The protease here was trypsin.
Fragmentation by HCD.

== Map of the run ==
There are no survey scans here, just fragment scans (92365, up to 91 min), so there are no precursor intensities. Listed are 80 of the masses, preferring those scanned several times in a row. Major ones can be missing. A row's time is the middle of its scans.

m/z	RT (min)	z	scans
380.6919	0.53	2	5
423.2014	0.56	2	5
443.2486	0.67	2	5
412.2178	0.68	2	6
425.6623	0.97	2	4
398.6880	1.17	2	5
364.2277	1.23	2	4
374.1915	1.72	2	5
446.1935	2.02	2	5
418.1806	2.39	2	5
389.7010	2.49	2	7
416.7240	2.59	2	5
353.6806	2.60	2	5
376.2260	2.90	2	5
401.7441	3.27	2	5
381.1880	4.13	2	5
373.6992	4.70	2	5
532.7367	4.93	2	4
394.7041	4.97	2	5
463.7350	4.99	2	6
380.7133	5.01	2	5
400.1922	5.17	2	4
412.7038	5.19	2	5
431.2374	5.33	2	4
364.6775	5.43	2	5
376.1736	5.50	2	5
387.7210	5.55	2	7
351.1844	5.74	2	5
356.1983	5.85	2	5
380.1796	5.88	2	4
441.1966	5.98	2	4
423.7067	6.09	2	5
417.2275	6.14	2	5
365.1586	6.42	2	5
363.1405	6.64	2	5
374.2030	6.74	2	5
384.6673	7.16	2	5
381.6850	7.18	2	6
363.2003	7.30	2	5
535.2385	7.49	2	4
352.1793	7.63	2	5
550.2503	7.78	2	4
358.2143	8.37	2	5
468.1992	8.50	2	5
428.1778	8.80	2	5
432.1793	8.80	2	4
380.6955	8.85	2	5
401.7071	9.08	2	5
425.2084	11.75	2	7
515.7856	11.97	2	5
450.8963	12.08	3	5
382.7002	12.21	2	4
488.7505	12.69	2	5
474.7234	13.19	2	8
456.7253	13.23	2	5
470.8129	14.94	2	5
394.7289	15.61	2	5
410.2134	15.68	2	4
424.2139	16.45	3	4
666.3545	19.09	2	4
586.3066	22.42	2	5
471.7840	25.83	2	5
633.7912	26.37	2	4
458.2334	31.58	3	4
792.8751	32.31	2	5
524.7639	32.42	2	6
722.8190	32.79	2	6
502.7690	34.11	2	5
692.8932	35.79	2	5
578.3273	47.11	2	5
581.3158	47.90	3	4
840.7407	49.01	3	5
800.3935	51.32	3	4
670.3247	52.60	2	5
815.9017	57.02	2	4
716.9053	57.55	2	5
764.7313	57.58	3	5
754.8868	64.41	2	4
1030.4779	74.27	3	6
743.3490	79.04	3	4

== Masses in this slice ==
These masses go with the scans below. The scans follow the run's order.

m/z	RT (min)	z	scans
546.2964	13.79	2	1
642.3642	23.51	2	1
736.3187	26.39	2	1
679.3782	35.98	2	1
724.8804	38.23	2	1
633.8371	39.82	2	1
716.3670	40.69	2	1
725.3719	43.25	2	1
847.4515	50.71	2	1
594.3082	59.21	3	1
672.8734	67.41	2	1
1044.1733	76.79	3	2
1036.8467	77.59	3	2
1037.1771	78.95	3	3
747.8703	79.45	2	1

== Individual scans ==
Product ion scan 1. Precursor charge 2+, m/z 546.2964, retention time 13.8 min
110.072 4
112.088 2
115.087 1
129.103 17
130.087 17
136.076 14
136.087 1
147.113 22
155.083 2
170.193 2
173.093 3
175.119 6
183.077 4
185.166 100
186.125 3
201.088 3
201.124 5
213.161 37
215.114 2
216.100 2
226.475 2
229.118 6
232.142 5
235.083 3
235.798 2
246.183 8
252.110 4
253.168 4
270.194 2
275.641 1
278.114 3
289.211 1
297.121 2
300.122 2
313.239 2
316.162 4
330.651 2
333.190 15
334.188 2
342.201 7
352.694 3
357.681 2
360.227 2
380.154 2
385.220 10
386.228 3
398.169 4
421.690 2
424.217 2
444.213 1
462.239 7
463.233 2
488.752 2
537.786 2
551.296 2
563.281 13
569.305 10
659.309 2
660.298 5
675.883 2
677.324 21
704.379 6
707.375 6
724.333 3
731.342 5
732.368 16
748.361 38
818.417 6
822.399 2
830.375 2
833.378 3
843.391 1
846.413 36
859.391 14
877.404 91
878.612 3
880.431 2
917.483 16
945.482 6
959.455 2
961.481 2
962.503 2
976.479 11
Possible peptides: {"IRDPSYNVK": "99%"}
Peak labels: imm(R-NH3) at 112.088 | y1-H2O at 129.103 | y1-NH3 at 130.087 | imm(Y) at 136.076 | y1 at 147.113 | y2 at 246.183 | b2-NH3 at 253.168 | b2 at 270.194 | internal DPS at 300.122 | b6-H2O++ at 357.681 | y3 at 360.227 | b3 at 385.220 | p-NH3++ at 537.786 | b5-H2O at 551.296 | b5 at 569.305 | a6 at 704.379 | y6 at 707.375 | b6 at 732.368 | a7 at 818.417 | y7 at 822.399 | b7 at 846.413 | a8 at 917.483 | b8 at 945.482 | y8-NH3 at 961.481

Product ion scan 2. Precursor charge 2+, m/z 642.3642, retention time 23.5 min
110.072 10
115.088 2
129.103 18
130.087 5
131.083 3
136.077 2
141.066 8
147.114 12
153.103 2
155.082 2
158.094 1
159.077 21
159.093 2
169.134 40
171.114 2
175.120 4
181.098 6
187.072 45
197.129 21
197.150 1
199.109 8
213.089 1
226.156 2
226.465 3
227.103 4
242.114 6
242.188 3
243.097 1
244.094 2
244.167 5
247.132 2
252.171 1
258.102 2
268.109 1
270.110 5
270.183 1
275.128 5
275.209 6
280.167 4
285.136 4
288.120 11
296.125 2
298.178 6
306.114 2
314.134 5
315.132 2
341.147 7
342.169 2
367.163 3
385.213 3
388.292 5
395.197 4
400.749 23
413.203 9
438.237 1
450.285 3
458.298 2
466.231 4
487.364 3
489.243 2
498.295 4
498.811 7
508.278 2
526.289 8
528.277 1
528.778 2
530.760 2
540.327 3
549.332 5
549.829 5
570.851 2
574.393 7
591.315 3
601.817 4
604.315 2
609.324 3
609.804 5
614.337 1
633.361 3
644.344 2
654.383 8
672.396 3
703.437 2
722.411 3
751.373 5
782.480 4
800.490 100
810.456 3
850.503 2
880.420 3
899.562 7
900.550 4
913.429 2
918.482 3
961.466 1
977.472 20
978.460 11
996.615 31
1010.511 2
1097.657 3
Possible peptides: {"GETPVPESVLKK": "99%"}
Peak labels: y1-H2O at 129.103 | y1-NH3 at 130.087 | y1 at 147.114 | a2 at 159.077 | internal PV-CO at 169.134 | internal TP-CO at 171.114 | internal TP-H2O at 181.098 | b2 at 187.072 | internal PV at 197.129 | internal TP at 199.109 | internal PE at 227.103 | internal LK at 242.188 | b3-H2O at 270.110 | y2 at 275.209 | internal TPV-H2O at 280.167 | b3 at 288.120 | internal PES-H2O at 296.125 | internal TPV at 298.178 | internal PES at 314.134 | b4-H2O at 367.163 | y3 at 388.292 | y7++ at 400.749 | internal VPES at 413.203 | y8++ at 450.285 | b5-H2O at 466.231 | y4 at 487.364 | y9++ at 498.811 | internal PESVL at 526.289 | y10-H2O++ at 540.327 | y10++ at 549.332 | y10++ M+1 at 549.829 | y5 at 574.393 | internal PVPESV at 609.324 | p-H2O++ at 633.361 | internal PESVLK at 654.383 | y6 at 703.437 | y7-H2O at 782.480 | y7 at 800.490 | y8 at 899.562 | y9 at 996.615 | y10 at 1097.657
Probably co-isolated: SAM(ox)PEGYVQER, charge 2, m/z 641.79; its peaks: y1 at 175.120 | b3 at 306.114 | y6 at 751.373 | y7 at 880.420 | y8 at 977.472

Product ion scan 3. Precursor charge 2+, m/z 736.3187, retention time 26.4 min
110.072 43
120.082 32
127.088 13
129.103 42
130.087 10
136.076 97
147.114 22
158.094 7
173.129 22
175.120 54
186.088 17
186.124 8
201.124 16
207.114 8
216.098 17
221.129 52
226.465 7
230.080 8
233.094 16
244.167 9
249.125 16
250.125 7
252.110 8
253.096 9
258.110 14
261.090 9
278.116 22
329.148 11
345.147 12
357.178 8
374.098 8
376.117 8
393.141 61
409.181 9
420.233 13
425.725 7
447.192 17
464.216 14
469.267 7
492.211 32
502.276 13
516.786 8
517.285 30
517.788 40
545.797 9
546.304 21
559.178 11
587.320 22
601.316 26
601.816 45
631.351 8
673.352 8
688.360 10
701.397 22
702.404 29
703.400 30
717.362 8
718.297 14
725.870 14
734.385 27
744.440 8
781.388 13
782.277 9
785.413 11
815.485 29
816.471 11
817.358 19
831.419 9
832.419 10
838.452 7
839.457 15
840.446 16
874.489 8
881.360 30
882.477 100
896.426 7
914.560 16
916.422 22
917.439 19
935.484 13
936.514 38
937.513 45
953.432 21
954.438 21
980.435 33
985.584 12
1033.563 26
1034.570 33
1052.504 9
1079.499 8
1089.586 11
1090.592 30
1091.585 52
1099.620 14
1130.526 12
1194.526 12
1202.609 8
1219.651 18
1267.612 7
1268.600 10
Possible peptides: {"YNDVVVDEEM(ox)DK": "99%"}
Peak labels: y1-H2O at 129.103 | y1-NH3 at 130.087 | imm(Y) at 136.076 | y1 at 147.114 | b2-NH3 at 261.090 | b2 at 278.116 | b3-NH3 at 376.117 | b3 at 393.141 | y3 at 409.181 | a4 at 464.216 | b4 at 492.211 | y6-CH4SO at 718.297 | y7-CH4SO at 817.358 | y7 at 881.360 | y8 at 980.435 | y9 at 1079.499 | y10-CH4SO at 1130.526 | y10 at 1194.526

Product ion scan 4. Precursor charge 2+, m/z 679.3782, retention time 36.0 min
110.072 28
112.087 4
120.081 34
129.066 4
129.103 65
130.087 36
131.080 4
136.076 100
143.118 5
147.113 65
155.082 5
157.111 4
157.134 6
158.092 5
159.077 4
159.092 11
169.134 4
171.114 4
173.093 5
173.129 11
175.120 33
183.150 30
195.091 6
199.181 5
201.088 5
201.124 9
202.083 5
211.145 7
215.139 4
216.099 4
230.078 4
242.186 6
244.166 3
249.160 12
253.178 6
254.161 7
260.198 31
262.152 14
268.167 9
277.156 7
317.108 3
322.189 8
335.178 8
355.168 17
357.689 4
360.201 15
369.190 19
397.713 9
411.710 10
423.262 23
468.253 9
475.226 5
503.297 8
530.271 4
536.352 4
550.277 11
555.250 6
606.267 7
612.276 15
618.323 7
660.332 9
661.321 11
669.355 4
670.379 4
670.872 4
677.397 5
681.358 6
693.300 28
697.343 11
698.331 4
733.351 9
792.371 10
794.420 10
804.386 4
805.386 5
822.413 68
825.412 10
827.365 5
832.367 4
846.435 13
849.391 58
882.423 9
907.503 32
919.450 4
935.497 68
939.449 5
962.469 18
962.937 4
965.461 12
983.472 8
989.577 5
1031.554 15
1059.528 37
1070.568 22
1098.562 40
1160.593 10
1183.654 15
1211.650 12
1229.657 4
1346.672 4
Possible peptides: {"RPDGEGPLIYLK": "99%"}
Peak labels: imm(R-NH3) at 112.087 | y1-H2O at 129.103 | y1-NH3 at 130.087 | imm(Y) at 136.076 | y1 at 147.113 | internal GP at 155.082 | internal PL-CO at 183.150 | internal PL at 211.145 | y2-H2O at 242.186 | internal IY-CO at 249.160 | b2 at 254.161 | y2 at 260.198 | internal GPL at 268.167 | internal IY at 277.156 | b7++ at 355.168 | b3 at 369.190 | b8++ at 411.710 | y3 at 423.262 | b9++ at 468.253 | y4 at 536.352 | b5 at 555.250 | b6 at 612.276 | p-H2O++ at 670.379 | p-NH3++ at 670.872 | a8 at 794.420 | b8-NH3 at 805.386 | b8 at 822.413 | a9 at 907.503 | b9 at 935.497 | y9 at 989.577 | a10 at 1070.568 | b10 at 1098.562 | a11 at 1183.654 | b11 at 1211.650

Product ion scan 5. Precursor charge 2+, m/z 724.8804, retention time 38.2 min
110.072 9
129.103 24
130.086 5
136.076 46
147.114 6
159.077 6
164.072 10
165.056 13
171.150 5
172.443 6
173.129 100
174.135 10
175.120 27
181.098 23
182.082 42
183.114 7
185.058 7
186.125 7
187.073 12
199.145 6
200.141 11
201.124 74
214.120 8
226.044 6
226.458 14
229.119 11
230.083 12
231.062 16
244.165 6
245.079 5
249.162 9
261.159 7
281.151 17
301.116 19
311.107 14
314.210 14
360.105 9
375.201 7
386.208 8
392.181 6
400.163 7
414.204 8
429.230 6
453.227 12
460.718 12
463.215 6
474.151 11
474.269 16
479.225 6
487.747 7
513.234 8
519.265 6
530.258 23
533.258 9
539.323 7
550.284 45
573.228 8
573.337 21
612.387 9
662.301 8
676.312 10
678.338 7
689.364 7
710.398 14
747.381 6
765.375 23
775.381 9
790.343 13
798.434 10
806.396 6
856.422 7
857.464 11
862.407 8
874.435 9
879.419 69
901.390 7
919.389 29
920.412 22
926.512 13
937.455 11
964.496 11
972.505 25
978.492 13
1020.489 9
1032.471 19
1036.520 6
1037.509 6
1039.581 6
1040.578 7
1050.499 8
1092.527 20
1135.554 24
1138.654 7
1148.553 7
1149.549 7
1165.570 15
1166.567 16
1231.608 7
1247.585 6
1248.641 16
Possible peptides: {"TVLYDFHVVNGGK": "99%"}
Peak labels: imm(H) at 110.072 | y1-H2O at 129.103 | y1-NH3 at 130.086 | imm(Y) at 136.076 | y1 at 147.114 | a2 at 173.129 | a2 M+1 at 174.135 | b2-H2O at 183.114 | y2-H2O at 186.125 | b2 at 201.124 | y3 at 261.159 | b3 at 314.210 | y4 at 375.201 | internal LYD at 392.181 | internal DFH at 400.163 | y5 at 474.269 | y6 at 573.337 | y7 at 710.398 | y8 at 857.464 | y9 at 972.505 | y10 at 1135.554 | y11-NH3 at 1231.608 | y11 at 1248.641
Probably co-isolated: GENLIEMEPEER, charge 2, m/z 723.33; its peaks: y1 at 175.120 | b2 at 187.073 | b3 at 301.116 | y4 at 530.258 | y6 at 790.343 | y7 at 919.389 | y8 at 1032.471

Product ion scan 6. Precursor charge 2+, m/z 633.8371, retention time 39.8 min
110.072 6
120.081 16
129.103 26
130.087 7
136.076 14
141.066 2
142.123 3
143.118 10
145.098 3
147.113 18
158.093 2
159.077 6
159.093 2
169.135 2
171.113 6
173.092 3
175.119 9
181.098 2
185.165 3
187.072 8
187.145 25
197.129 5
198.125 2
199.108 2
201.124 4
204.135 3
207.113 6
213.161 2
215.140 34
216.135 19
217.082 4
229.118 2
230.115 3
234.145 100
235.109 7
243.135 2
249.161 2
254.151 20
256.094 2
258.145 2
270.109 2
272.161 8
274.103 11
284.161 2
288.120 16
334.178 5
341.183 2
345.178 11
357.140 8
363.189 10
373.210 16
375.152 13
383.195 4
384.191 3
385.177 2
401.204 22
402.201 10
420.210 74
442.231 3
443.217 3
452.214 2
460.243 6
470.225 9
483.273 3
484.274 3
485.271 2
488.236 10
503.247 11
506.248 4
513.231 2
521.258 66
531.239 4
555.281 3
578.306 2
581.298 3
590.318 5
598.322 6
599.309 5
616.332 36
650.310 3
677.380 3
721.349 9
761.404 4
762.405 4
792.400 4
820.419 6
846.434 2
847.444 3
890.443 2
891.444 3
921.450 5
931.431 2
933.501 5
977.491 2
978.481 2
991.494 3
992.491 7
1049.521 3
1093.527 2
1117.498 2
Possible peptides: {"SFVLVAETSTGR": "99%"}
Peak labels: imm(F) at 120.081 | y1-NH3 at 158.093 | y1 at 175.119 | a2 at 207.113 | b2 at 235.109 | b3 at 334.178 | y8-NH3++ at 402.201 | y11++ at 590.318 | y6 at 650.310 | y7 at 721.349 | y8 at 820.419 | y9 at 933.501
Probably co-isolated: GITAEDVNAAFR, charge 2, m/z 632.32; its peaks: b2 at 171.113 | b3 at 272.161 | y5 at 578.306 | y7 at 792.400 | y8 at 921.450 | y10 at 1093.527

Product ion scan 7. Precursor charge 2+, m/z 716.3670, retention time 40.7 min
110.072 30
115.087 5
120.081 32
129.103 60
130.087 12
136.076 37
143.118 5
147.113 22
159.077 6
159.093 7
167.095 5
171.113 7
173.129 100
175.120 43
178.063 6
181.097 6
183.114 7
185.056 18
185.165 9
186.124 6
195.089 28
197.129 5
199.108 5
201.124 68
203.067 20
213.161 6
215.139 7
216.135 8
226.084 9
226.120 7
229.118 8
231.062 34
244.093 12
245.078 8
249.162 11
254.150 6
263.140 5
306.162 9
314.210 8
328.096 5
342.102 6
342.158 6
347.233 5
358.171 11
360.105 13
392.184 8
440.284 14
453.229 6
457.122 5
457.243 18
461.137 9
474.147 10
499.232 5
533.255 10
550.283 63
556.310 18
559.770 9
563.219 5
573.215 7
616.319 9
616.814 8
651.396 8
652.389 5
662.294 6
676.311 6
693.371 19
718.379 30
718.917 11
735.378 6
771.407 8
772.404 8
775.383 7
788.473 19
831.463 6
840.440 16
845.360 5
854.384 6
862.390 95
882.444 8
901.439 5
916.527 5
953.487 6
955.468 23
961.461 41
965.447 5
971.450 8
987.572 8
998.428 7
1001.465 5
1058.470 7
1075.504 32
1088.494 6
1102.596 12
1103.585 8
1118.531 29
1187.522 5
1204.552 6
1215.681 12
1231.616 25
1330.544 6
Against scan 5, the neutral mass is about 17.03 Da lighter. The peaks in common include scan 5's b2, b3 and y1. Moved by the same mass: scan 5's y4 to 358.171, y5 to 457.243, y6 to 556.310, y7 to 693.371, y8 to 840.440.
Possible peptides: {"TVLYDFHVVN(-nh3)GGK": "70%"}
Peak labels: imm(H) at 110.072 | imm(F) at 120.081 | y1-H2O at 129.103 | y1-NH3 at 130.087 | imm(Y) at 136.076 | y1 at 147.113 | a2 at 173.129 | b2-H2O at 183.114 | y2-H2O at 186.124 | b2 at 201.124 | b3 at 314.210 | y4 at 358.171 | internal LYD at 392.184 | y5 at 457.243 | internal DFHV at 499.232 | y6 at 556.310 | y10++ at 559.770 | y7 at 693.371 | y8 at 840.440 | y9 at 955.468 | y10 at 1118.531 | y11 at 1231.616

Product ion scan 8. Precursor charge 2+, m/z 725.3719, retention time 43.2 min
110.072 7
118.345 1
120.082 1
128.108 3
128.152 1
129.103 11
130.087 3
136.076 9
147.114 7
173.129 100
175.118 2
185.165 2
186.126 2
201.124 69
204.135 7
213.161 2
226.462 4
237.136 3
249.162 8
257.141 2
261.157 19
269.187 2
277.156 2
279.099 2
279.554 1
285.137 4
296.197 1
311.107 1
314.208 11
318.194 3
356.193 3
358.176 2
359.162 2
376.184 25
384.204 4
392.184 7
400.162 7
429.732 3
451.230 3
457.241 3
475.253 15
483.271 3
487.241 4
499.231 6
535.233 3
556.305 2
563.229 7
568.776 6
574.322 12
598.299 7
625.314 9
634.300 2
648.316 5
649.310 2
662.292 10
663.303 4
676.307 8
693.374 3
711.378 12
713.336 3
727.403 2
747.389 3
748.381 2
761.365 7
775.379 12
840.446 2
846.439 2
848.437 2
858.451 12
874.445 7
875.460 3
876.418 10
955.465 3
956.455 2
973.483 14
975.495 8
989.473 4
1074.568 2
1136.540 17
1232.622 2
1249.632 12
Against scan 5, this peptide measures about 0.98 Da heavier. The peaks in common include that scan's b2, b3, y1 and y3. Shifted by that mass: scan 5's y4 to 376.184, y5 to 475.253, y6 to 574.322, y7 to 711.378, y8 to 858.451.
Possible peptides: {"TVLYDFHVVN(deam)GGK": "99%"}
Peak labels: imm(H) at 110.072 | imm(F) at 120.082 | y1-H2O at 129.103 | y1-NH3 at 130.087 | imm(Y) at 136.076 | y1 at 147.114 | a2 at 173.129 | internal VL-CO at 185.165 | y2-H2O at 186.126 | b2 at 201.124 | y2 at 204.135 | internal VL at 213.161 | internal HV at 237.136 | internal LY-CO at 249.162 | internal FH-CO at 257.141 | y3 at 261.157 | internal LY at 277.156 | internal YD at 279.099 | internal FH at 285.137 | b3-H2O at 296.197 | b3 at 314.208 | y7++ at 356.193 | y4-H2O at 358.176 | y4-NH3 at 359.162 | y4 at 376.184 | internal FHV at 384.204 | internal LYD at 392.184 | internal DFH at 400.162 | y8++ at 429.732 | internal HVVN(deam) at 451.230 | y5 at 475.253 | internal FHVV at 483.271 | y9++ at 487.241 | internal DFHV at 499.231 | internal YDFH at 563.229 | y10++ at 568.776 | y6 at 574.322 | y11++ at 625.314 | y7 at 711.378 | a7 at 848.437 | y8 at 858.451 | b7 at 876.418 | y9-H2O at 955.465 | y9-NH3 at 956.455 | y9 at 973.483 | b8 at 975.495 | b9 at 1074.568 | y10 at 1136.540 | y11 at 1249.632

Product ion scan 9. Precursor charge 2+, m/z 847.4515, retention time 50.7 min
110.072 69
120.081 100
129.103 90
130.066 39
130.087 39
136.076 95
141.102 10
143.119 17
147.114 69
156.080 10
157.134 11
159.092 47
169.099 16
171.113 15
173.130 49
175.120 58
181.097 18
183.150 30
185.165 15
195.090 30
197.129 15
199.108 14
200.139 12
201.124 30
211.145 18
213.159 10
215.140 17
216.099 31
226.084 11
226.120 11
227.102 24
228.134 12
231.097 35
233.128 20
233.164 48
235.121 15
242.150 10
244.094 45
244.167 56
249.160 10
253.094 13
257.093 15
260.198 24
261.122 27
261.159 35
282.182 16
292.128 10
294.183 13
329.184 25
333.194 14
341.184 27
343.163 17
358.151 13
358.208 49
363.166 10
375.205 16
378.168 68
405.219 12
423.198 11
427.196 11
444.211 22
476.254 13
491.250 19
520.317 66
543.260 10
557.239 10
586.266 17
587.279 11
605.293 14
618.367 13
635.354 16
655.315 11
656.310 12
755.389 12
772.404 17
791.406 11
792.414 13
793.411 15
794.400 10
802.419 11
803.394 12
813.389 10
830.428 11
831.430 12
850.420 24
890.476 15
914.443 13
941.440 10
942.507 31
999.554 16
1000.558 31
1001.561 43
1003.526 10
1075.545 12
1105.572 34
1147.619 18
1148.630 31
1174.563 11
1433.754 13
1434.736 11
Possible peptides: {"IFTNLYGLHDPYLK": "99%"}
Peak labels: imm(H) at 110.072 | imm(F) at 120.081 | y1-H2O at 129.103 | y1-NH3 at 130.087 | imm(Y) at 136.076 | y1 at 147.114 | a2 at 233.164 | y2 at 260.198 | b2 at 261.159 | internal TNL at 329.184 | internal FTN at 363.166 | internal GLHD at 423.198 | b4 at 476.254 | y4 at 520.317 | y5 at 635.354 | y6-NH3 at 755.389 | y6 at 772.404 | b7-H2O at 791.406 | y8 at 942.507 | y9 at 1105.572 | y12 at 1433.754

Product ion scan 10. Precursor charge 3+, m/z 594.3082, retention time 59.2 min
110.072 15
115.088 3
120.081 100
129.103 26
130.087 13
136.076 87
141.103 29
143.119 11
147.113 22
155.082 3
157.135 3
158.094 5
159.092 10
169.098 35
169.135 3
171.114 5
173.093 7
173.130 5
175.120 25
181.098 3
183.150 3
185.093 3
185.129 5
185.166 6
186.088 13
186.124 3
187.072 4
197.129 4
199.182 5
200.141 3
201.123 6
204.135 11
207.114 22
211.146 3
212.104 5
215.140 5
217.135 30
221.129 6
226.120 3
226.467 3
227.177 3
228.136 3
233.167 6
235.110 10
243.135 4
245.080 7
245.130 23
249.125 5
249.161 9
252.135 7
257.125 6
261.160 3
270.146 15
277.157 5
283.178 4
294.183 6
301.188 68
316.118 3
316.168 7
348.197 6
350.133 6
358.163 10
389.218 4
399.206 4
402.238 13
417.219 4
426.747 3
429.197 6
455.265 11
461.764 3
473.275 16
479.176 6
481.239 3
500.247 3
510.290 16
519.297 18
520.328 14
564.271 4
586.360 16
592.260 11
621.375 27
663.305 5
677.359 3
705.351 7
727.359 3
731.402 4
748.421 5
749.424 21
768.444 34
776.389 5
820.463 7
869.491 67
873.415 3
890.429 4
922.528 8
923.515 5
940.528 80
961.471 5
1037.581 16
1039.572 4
Possible peptides: {"YADELIANAAYIATPGK": "99%"}
Peak labels: y1-H2O at 129.103 | y1-NH3 at 130.087 | imm(Y) at 136.076 | y1 at 147.113 | y2-H2O at 186.124 | y2 at 204.135 | a2 at 207.114 | y5-H2O++ at 228.136 | b2 at 235.110 | internal ATP-H2O at 252.135 | internal ANA at 257.125 | internal ATP at 270.146 | y3-H2O at 283.178 | y3 at 301.188 | internal ADE at 316.118 | internal AYI at 348.197 | b3 at 350.133 | internal DEL at 358.163 | y4 at 402.238 | y5-H2O at 455.265 | y5 at 473.275 | b4 at 479.176 | a5 at 564.271 | y6 at 586.360 | b5 at 592.260 | a6 at 677.359 | b6 at 705.351 | y7 at 749.424 | b7 at 776.389 | y8 at 820.463 | b8-NH3 at 873.415 | b8 at 890.429 | b9 at 961.471
Probably co-isolated: FPATFTFVVR, charge 2, m/z 592.83; its peaks: y1 at 175.120 | b2 at 245.130 | b3 at 316.168 | b4 at 417.219 | y4 at 520.328 | y5 at 621.375 | y6 at 768.444 | y7 at 869.491 | y8 at 940.528 | y9 at 1037.581

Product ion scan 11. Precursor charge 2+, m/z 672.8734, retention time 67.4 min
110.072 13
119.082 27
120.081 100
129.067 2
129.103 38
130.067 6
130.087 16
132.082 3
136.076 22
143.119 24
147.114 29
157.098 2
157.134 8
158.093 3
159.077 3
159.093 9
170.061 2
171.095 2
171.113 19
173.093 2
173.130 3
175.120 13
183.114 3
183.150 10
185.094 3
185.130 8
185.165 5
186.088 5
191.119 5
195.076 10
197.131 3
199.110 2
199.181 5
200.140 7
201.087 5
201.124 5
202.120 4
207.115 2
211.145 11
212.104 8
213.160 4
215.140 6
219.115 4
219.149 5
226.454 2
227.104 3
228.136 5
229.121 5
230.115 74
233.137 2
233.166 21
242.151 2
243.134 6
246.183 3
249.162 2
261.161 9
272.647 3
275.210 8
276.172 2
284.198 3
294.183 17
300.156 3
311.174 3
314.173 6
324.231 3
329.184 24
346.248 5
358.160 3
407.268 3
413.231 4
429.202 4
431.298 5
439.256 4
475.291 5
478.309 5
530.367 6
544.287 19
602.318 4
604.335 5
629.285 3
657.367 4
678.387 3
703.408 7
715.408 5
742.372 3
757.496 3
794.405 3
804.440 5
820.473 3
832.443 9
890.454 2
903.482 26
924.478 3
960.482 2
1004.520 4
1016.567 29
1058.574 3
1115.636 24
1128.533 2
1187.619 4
Possible peptides: {"TQVLAEVEEAKK": "99%"}
Peak labels: y1-H2O at 129.103 | y1-NH3 at 130.087 | y1 at 147.114 | a2 at 202.120 | b2-H2O at 212.104 | b2 at 230.115 | y2 at 275.210 | internal VLA at 284.198 | internal AEV at 300.156 | b3-H2O at 311.174 | internal LAE at 314.173 | b3 at 329.184 | y3 at 346.248 | internal EVE at 358.160 | internal AEVE at 429.202 | y4 at 475.291 | y5 at 604.335 | y6 at 703.408 | y7 at 832.443 | y8 at 903.482 | y9 at 1016.567 | y10 at 1115.636

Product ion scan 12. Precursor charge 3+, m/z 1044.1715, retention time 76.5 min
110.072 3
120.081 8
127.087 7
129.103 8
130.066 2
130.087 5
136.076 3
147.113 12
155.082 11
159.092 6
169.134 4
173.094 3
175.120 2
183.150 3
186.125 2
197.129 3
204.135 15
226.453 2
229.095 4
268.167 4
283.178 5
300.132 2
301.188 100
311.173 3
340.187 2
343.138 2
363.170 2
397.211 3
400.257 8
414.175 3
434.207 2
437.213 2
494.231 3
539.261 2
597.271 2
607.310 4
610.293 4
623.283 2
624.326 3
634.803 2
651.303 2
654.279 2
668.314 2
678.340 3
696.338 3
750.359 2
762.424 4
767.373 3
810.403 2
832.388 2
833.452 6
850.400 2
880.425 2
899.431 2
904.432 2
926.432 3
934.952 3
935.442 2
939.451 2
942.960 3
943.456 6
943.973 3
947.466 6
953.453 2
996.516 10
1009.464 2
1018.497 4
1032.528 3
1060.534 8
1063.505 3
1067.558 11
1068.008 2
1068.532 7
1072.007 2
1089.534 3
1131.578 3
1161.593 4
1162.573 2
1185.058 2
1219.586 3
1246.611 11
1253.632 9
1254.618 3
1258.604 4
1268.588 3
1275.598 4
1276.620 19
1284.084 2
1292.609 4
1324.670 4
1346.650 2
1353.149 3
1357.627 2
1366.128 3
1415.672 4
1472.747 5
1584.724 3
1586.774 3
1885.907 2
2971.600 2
Possible peptides: {"GPLENLADHLADPVNNNAWAYATNFVPGK with a sodium ion in place of a proton (+21.982 Da) (unlocalised)": "90%"}
Peak labels: imm(H) at 110.072 | imm(F) at 120.081 | a2 at 127.087 | y1-H2O at 129.103 | y1-NH3 at 130.087 | imm(Y) at 136.076 | y1 at 147.113 | b2 at 155.082 | imm(W) at 159.092 | internal PV-CO at 169.134 | internal AT at 173.094 | y2-H2O at 186.125 | internal PV at 197.129 | y2 at 204.135 | internal NN at 229.095 | b3 at 268.167 | y3-H2O at 283.178 | internal NNA at 300.132 | y3 at 301.188 | internal PVN at 311.173 | internal PLE at 340.187 | internal NNN at 343.138 | internal TNF at 363.170 | b4 at 397.211 | y4 at 400.257 | internal NNNA at 414.175 | internal ATNF at 434.207 | b5-NH3 at 494.231 | internal PVNNN at 539.261 | b6-NH3 at 607.310 | internal PVNNNA at 610.293 | b6 at 624.326 | b12++ at 634.803 | b7-NH3 at 678.340 | y7 at 762.424 | b8 at 810.403 | y8 at 833.452 | b18++ at 939.451 | b9 at 947.466 | y9 at 996.516 | b10 at 1060.534 | y10 at 1067.558 | b20++ at 1068.008 | b11 at 1131.578 | b22++ at 1185.058 | y11 at 1253.632 | b12 at 1268.588 | b24-NH3++ at 1284.084 | b24++ at 1292.609 | y12 at 1324.670 | b25-NH3++ at 1357.627 | b25++ at 1366.128 | b26++ at 1415.672

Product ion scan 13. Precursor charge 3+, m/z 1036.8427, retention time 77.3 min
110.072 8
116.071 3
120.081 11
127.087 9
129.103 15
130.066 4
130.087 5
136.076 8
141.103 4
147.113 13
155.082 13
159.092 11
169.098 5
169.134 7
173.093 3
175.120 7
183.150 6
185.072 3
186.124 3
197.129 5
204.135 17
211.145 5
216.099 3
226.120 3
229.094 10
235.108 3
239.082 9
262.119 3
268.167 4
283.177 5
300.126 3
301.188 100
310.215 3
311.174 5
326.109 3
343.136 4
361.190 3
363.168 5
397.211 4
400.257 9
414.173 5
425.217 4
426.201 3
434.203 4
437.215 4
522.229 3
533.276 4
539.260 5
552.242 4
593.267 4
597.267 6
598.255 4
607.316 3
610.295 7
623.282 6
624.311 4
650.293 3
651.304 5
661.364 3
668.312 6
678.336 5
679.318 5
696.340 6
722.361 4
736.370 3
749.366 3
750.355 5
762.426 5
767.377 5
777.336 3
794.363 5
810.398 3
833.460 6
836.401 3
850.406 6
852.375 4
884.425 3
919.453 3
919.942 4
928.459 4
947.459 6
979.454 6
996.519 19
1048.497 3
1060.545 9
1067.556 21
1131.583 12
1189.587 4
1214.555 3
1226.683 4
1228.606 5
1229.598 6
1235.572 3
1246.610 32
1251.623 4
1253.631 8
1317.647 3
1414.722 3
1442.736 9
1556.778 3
Against scan 12, the neutral mass is about 21.99 Da lighter. The peaks in common include scan 12's y1, y2, y3, y4, y8, y9, y10 and y11. Moved by the same mass, divided by the ion's charge: scan 12's b12 to 1246.610, b18++ to 928.459.
Possible peptides: {"GPLENLADHLADPVNNNAWAYATNFVPGK": "99%"}
Peak labels: imm(H) at 110.072 | imm(F) at 120.081 | a2 at 127.087 | y1-H2O at 129.103 | y1-NH3 at 130.087 | imm(Y) at 136.076 | y1 at 147.113 | b2 at 155.082 | imm(W) at 159.092 | internal PV-CO at 169.134 | internal AT at 173.093 | internal PL-CO at 183.150 | y2-H2O at 186.124 | internal PV at 197.129 | y2 at 204.135 | internal PL at 211.145 | internal TN at 216.099 | internal NN at 229.094 | internal AY at 235.108 | internal NF at 262.119 | b3 at 268.167 | y3-H2O at 283.177 | y3 at 301.188 | internal PVN at 311.174 | internal NNN at 343.136 | internal NFV at 361.190 | internal TNF at 363.168 | b4 at 397.211 | y4 at 400.257 | internal NNNA at 414.173 | internal PVNN at 425.217 | internal DPVN at 426.201 | internal ATNF at 434.203 | internal LADH at 437.215 | internal PVNNN at 539.260 | b6-NH3 at 607.316 | internal PVNNNA at 610.295 | y6 at 661.364 | b8 at 810.398 | y8 at 833.460 | b17-NH3++ at 884.425 | b18-H2O++ at 919.453 | b18-NH3++ at 919.942 | b18++ at 928.459 | b9 at 947.459 | y9 at 996.519 | b20-NH3++ at 1048.497 | b10 at 1060.545 | y10 at 1067.556 | b11 at 1131.583 | b12-H2O at 1228.606 | b12 at 1246.610 | y11 at 1253.631 | b14 at 1442.736 | b15 at 1556.778

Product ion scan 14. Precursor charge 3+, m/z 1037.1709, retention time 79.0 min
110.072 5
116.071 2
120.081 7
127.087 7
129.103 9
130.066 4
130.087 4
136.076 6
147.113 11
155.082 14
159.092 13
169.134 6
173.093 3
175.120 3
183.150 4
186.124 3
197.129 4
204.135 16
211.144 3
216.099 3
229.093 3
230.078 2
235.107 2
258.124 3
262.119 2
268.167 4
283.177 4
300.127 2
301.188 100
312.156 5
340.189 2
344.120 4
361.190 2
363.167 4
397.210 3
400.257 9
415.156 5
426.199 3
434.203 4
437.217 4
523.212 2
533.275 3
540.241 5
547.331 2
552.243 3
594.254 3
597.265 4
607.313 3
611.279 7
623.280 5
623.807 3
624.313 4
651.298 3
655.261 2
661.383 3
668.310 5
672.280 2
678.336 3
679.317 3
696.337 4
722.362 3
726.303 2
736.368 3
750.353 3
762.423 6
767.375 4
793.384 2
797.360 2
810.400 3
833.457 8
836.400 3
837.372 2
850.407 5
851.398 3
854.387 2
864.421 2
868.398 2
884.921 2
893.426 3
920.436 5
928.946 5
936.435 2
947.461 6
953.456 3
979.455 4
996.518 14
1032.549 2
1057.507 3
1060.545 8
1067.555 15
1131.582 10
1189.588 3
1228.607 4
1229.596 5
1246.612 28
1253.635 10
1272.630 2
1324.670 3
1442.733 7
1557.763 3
Compared with scan 13, the neutral mass is about 0.98 Da heavier. Recurring here: scan 13's y1, y2, y3, y4, y8, y9, y10 and y11. Moved by the same mass, divided by the ion's charge: that scan's b15 to 1557.763, b18++ to 928.946.
Possible peptides: {"GPLENLADHLADPVN(deam)NNAWAYATNFVPGK": "80%", "GPLENLADHLADPVNN(deam)NAWAYATNFVPGK": "15%"}
Positional isomers that this scan does not fully resolve.
Peak labels, taking the likeliest candidate: imm(H) at 110.072 | imm(F) at 120.081 | a2 at 127.087 | y1-H2O at 129.103 | y1-NH3 at 130.087 | imm(Y) at 136.076 | y1 at 147.113 | b2 at 155.082 | imm(W) at 159.092 | internal PV-CO at 169.134 | internal AT at 173.093 | internal PL-CO at 183.150 | y2-H2O at 186.124 | internal PV at 197.129 | y2 at 204.135 | internal PL at 211.144 | internal TN at 216.099 | internal NN at 229.093 | internal N(deam)N at 230.078 | internal AY at 235.107 | internal AW at 258.124 | internal NF at 262.119 | b3 at 268.167 | y3-H2O at 283.177 | y3 at 301.188 | internal DPV at 312.156 | internal PLE at 340.189 | internal N(deam)NN at 344.120 | internal NFV at 361.190 | internal TNF at 363.167 | b4 at 397.210 | y4 at 400.257 | internal N(deam)NNA at 415.156 | internal PVN(deam)N at 426.199 | internal ATNF at 434.203 | internal LADH at 437.217 | internal PVN(deam)NN at 540.241 | y5 at 547.331 | b6-NH3 at 607.313 | internal PVN(deam)NNA at 611.279 | b12++ at 623.807 | b12++ M+1 at 624.313 | y7 at 762.423 | b8 at 810.400 | y8 at 833.457 | b16++ at 836.400 | b17-NH3++ at 884.921 | b17++ at 893.426 | b18-NH3++ at 920.436 | b18++ at 928.946 | b9 at 947.461 | y9 at 996.518 | a10 at 1032.549 | b20++ at 1057.507 | b10 at 1060.545 | y10 at 1067.555 | b11 at 1131.582 | b12-H2O at 1228.607 | b12 at 1246.612 | y11 at 1253.635 | y12 at 1324.670 | b14 at 1442.733 | b15 at 1557.763

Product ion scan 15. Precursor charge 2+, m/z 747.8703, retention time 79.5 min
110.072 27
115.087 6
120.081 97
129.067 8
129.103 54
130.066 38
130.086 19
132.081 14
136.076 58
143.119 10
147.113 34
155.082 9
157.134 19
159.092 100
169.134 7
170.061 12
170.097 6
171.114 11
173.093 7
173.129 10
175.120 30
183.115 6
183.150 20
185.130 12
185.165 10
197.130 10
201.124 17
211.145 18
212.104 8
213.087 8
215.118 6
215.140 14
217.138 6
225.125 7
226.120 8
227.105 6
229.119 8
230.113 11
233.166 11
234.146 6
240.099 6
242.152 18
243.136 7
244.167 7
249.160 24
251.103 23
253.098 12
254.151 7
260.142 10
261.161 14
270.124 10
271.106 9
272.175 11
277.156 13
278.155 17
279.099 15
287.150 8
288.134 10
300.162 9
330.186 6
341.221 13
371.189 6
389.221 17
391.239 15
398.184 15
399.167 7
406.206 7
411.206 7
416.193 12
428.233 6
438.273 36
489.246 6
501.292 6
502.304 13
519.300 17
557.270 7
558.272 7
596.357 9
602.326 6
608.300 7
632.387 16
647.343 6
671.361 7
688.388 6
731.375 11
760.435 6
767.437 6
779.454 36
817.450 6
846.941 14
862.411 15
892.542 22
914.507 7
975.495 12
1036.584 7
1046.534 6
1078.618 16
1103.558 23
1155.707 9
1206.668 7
Possible peptides: {"DYIGALMELAQDR": "90%"}
Peak labels: imm(Y) at 136.076 | y1 at 175.120 | a2 at 251.103 | b2 at 279.099 | y4 at 489.246 | y5 at 602.326 | y6 at 731.375 | y7 at 862.411 | y8 at 975.495 | y9 at 1046.534 | y10 at 1103.558
Probably co-isolated: WTQWIFLQLMK, charge 2, m/z 747.41; its peaks: y1 at 147.113 | y2 at 278.155 | b2 at 288.134 | y3 at 391.239 | b3 at 416.193 | y4 at 519.300 | y5 at 632.387 | y6 at 779.454 | y7 at 892.542 | y8 at 1078.618 | y9 at 1206.668

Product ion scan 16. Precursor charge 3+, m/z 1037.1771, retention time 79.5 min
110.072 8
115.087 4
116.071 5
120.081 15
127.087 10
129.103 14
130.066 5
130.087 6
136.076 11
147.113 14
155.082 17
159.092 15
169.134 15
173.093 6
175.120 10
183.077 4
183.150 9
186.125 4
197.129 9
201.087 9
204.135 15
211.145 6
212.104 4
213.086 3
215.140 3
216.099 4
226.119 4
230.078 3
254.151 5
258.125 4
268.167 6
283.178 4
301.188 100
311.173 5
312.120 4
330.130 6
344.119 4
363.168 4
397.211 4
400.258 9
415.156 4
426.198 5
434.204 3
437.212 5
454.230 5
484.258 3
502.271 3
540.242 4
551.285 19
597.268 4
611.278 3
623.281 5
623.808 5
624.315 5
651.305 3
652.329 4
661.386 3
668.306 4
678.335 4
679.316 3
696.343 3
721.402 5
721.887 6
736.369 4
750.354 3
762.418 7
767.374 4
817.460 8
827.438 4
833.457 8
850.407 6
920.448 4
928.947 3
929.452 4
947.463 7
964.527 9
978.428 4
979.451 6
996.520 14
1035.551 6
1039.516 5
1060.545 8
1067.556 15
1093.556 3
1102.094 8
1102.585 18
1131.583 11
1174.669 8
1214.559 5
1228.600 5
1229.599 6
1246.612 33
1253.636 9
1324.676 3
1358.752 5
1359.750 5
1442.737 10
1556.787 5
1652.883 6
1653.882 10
Possible peptides: {"GPLENLADHLADPVNNNAWAYATNFVPGK isolated at M+1": "60%", "GPLENLADHLADPVNNN(deam)AWAYATNFVPGK": "15%", "GPLENLADHLADPVNN(deam)NAWAYATNFVPGK": "10%"}
Peak labels, taking the likeliest candidate: imm(H) at 110.072 | imm(F) at 120.081 | a2 at 127.087 | y1-H2O at 129.103 | y1-NH3 at 130.087 | imm(Y) at 136.076 | y1 at 147.113 | b2 at 155.082 | imm(W) at 159.092 | internal PV-CO at 169.134 | internal AT at 173.093 | internal PL-CO at 183.150 | y2-H2O at 186.125 | internal PV at 197.129 | y2 at 204.135 | internal PL at 211.145 | internal DP at 213.086 | internal TN at 216.099 | internal VPG at 254.151 | internal AW at 258.125 | b3 at 268.167 | y3-H2O at 283.178 | y3 at 301.188 | internal PVN at 311.173 | internal TNF at 363.168 | b4 at 397.211 | y4 at 400.258 | internal DPVN at 426.198 | internal ATNF at 434.204 | internal PLEN at 454.230 | b12++ at 623.808 | b12++ M+1 at 624.315 | y7 at 762.418 | y8 at 833.457 | b9-H2O at 929.452 | b9 at 947.463 | y9 at 996.520 | b10 at 1060.545 | y10 at 1067.556 | b11 at 1131.583 | b12-H2O at 1228.600 | b12-H2O M+1 at 1229.599 | b12 at 1246.612 | y11 at 1253.636 | y12 at 1324.676 | b14 at 1442.737 | b15 at 1556.787

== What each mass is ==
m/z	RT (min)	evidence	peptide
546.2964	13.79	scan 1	IRDPSYNVK
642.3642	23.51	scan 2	GETPVPESVLKK
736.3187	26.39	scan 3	YNDVVVDEEM(ox)DK
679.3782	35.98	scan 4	RPDGEGPLIYLK
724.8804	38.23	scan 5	TVLYDFHVVNGGK
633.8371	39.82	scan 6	SFVLVAETSTGR
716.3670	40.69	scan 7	TVLYDFHVVN(-nh3)GGK (uncertain)
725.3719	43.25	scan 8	TVLYDFHVVN(deam)GGK
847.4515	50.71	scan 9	IFTNLYGLHDPYLK
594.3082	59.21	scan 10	YADELIANAAYIATPGK
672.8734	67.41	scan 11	TQVLAEVEEAKK
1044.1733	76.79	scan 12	GPLENLADHLADPVNNNAWAYATNFVPGK + a sodium ion in place of a proton (+21.982 Da) (site open)
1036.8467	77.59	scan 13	GPLENLADHLADPVNNNAWAYATNFVPGK
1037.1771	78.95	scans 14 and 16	GPLENLADHLADPVN(deam)NNAWAYATNFVPGK (site uncertain)
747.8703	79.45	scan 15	DYIGALMELAQDR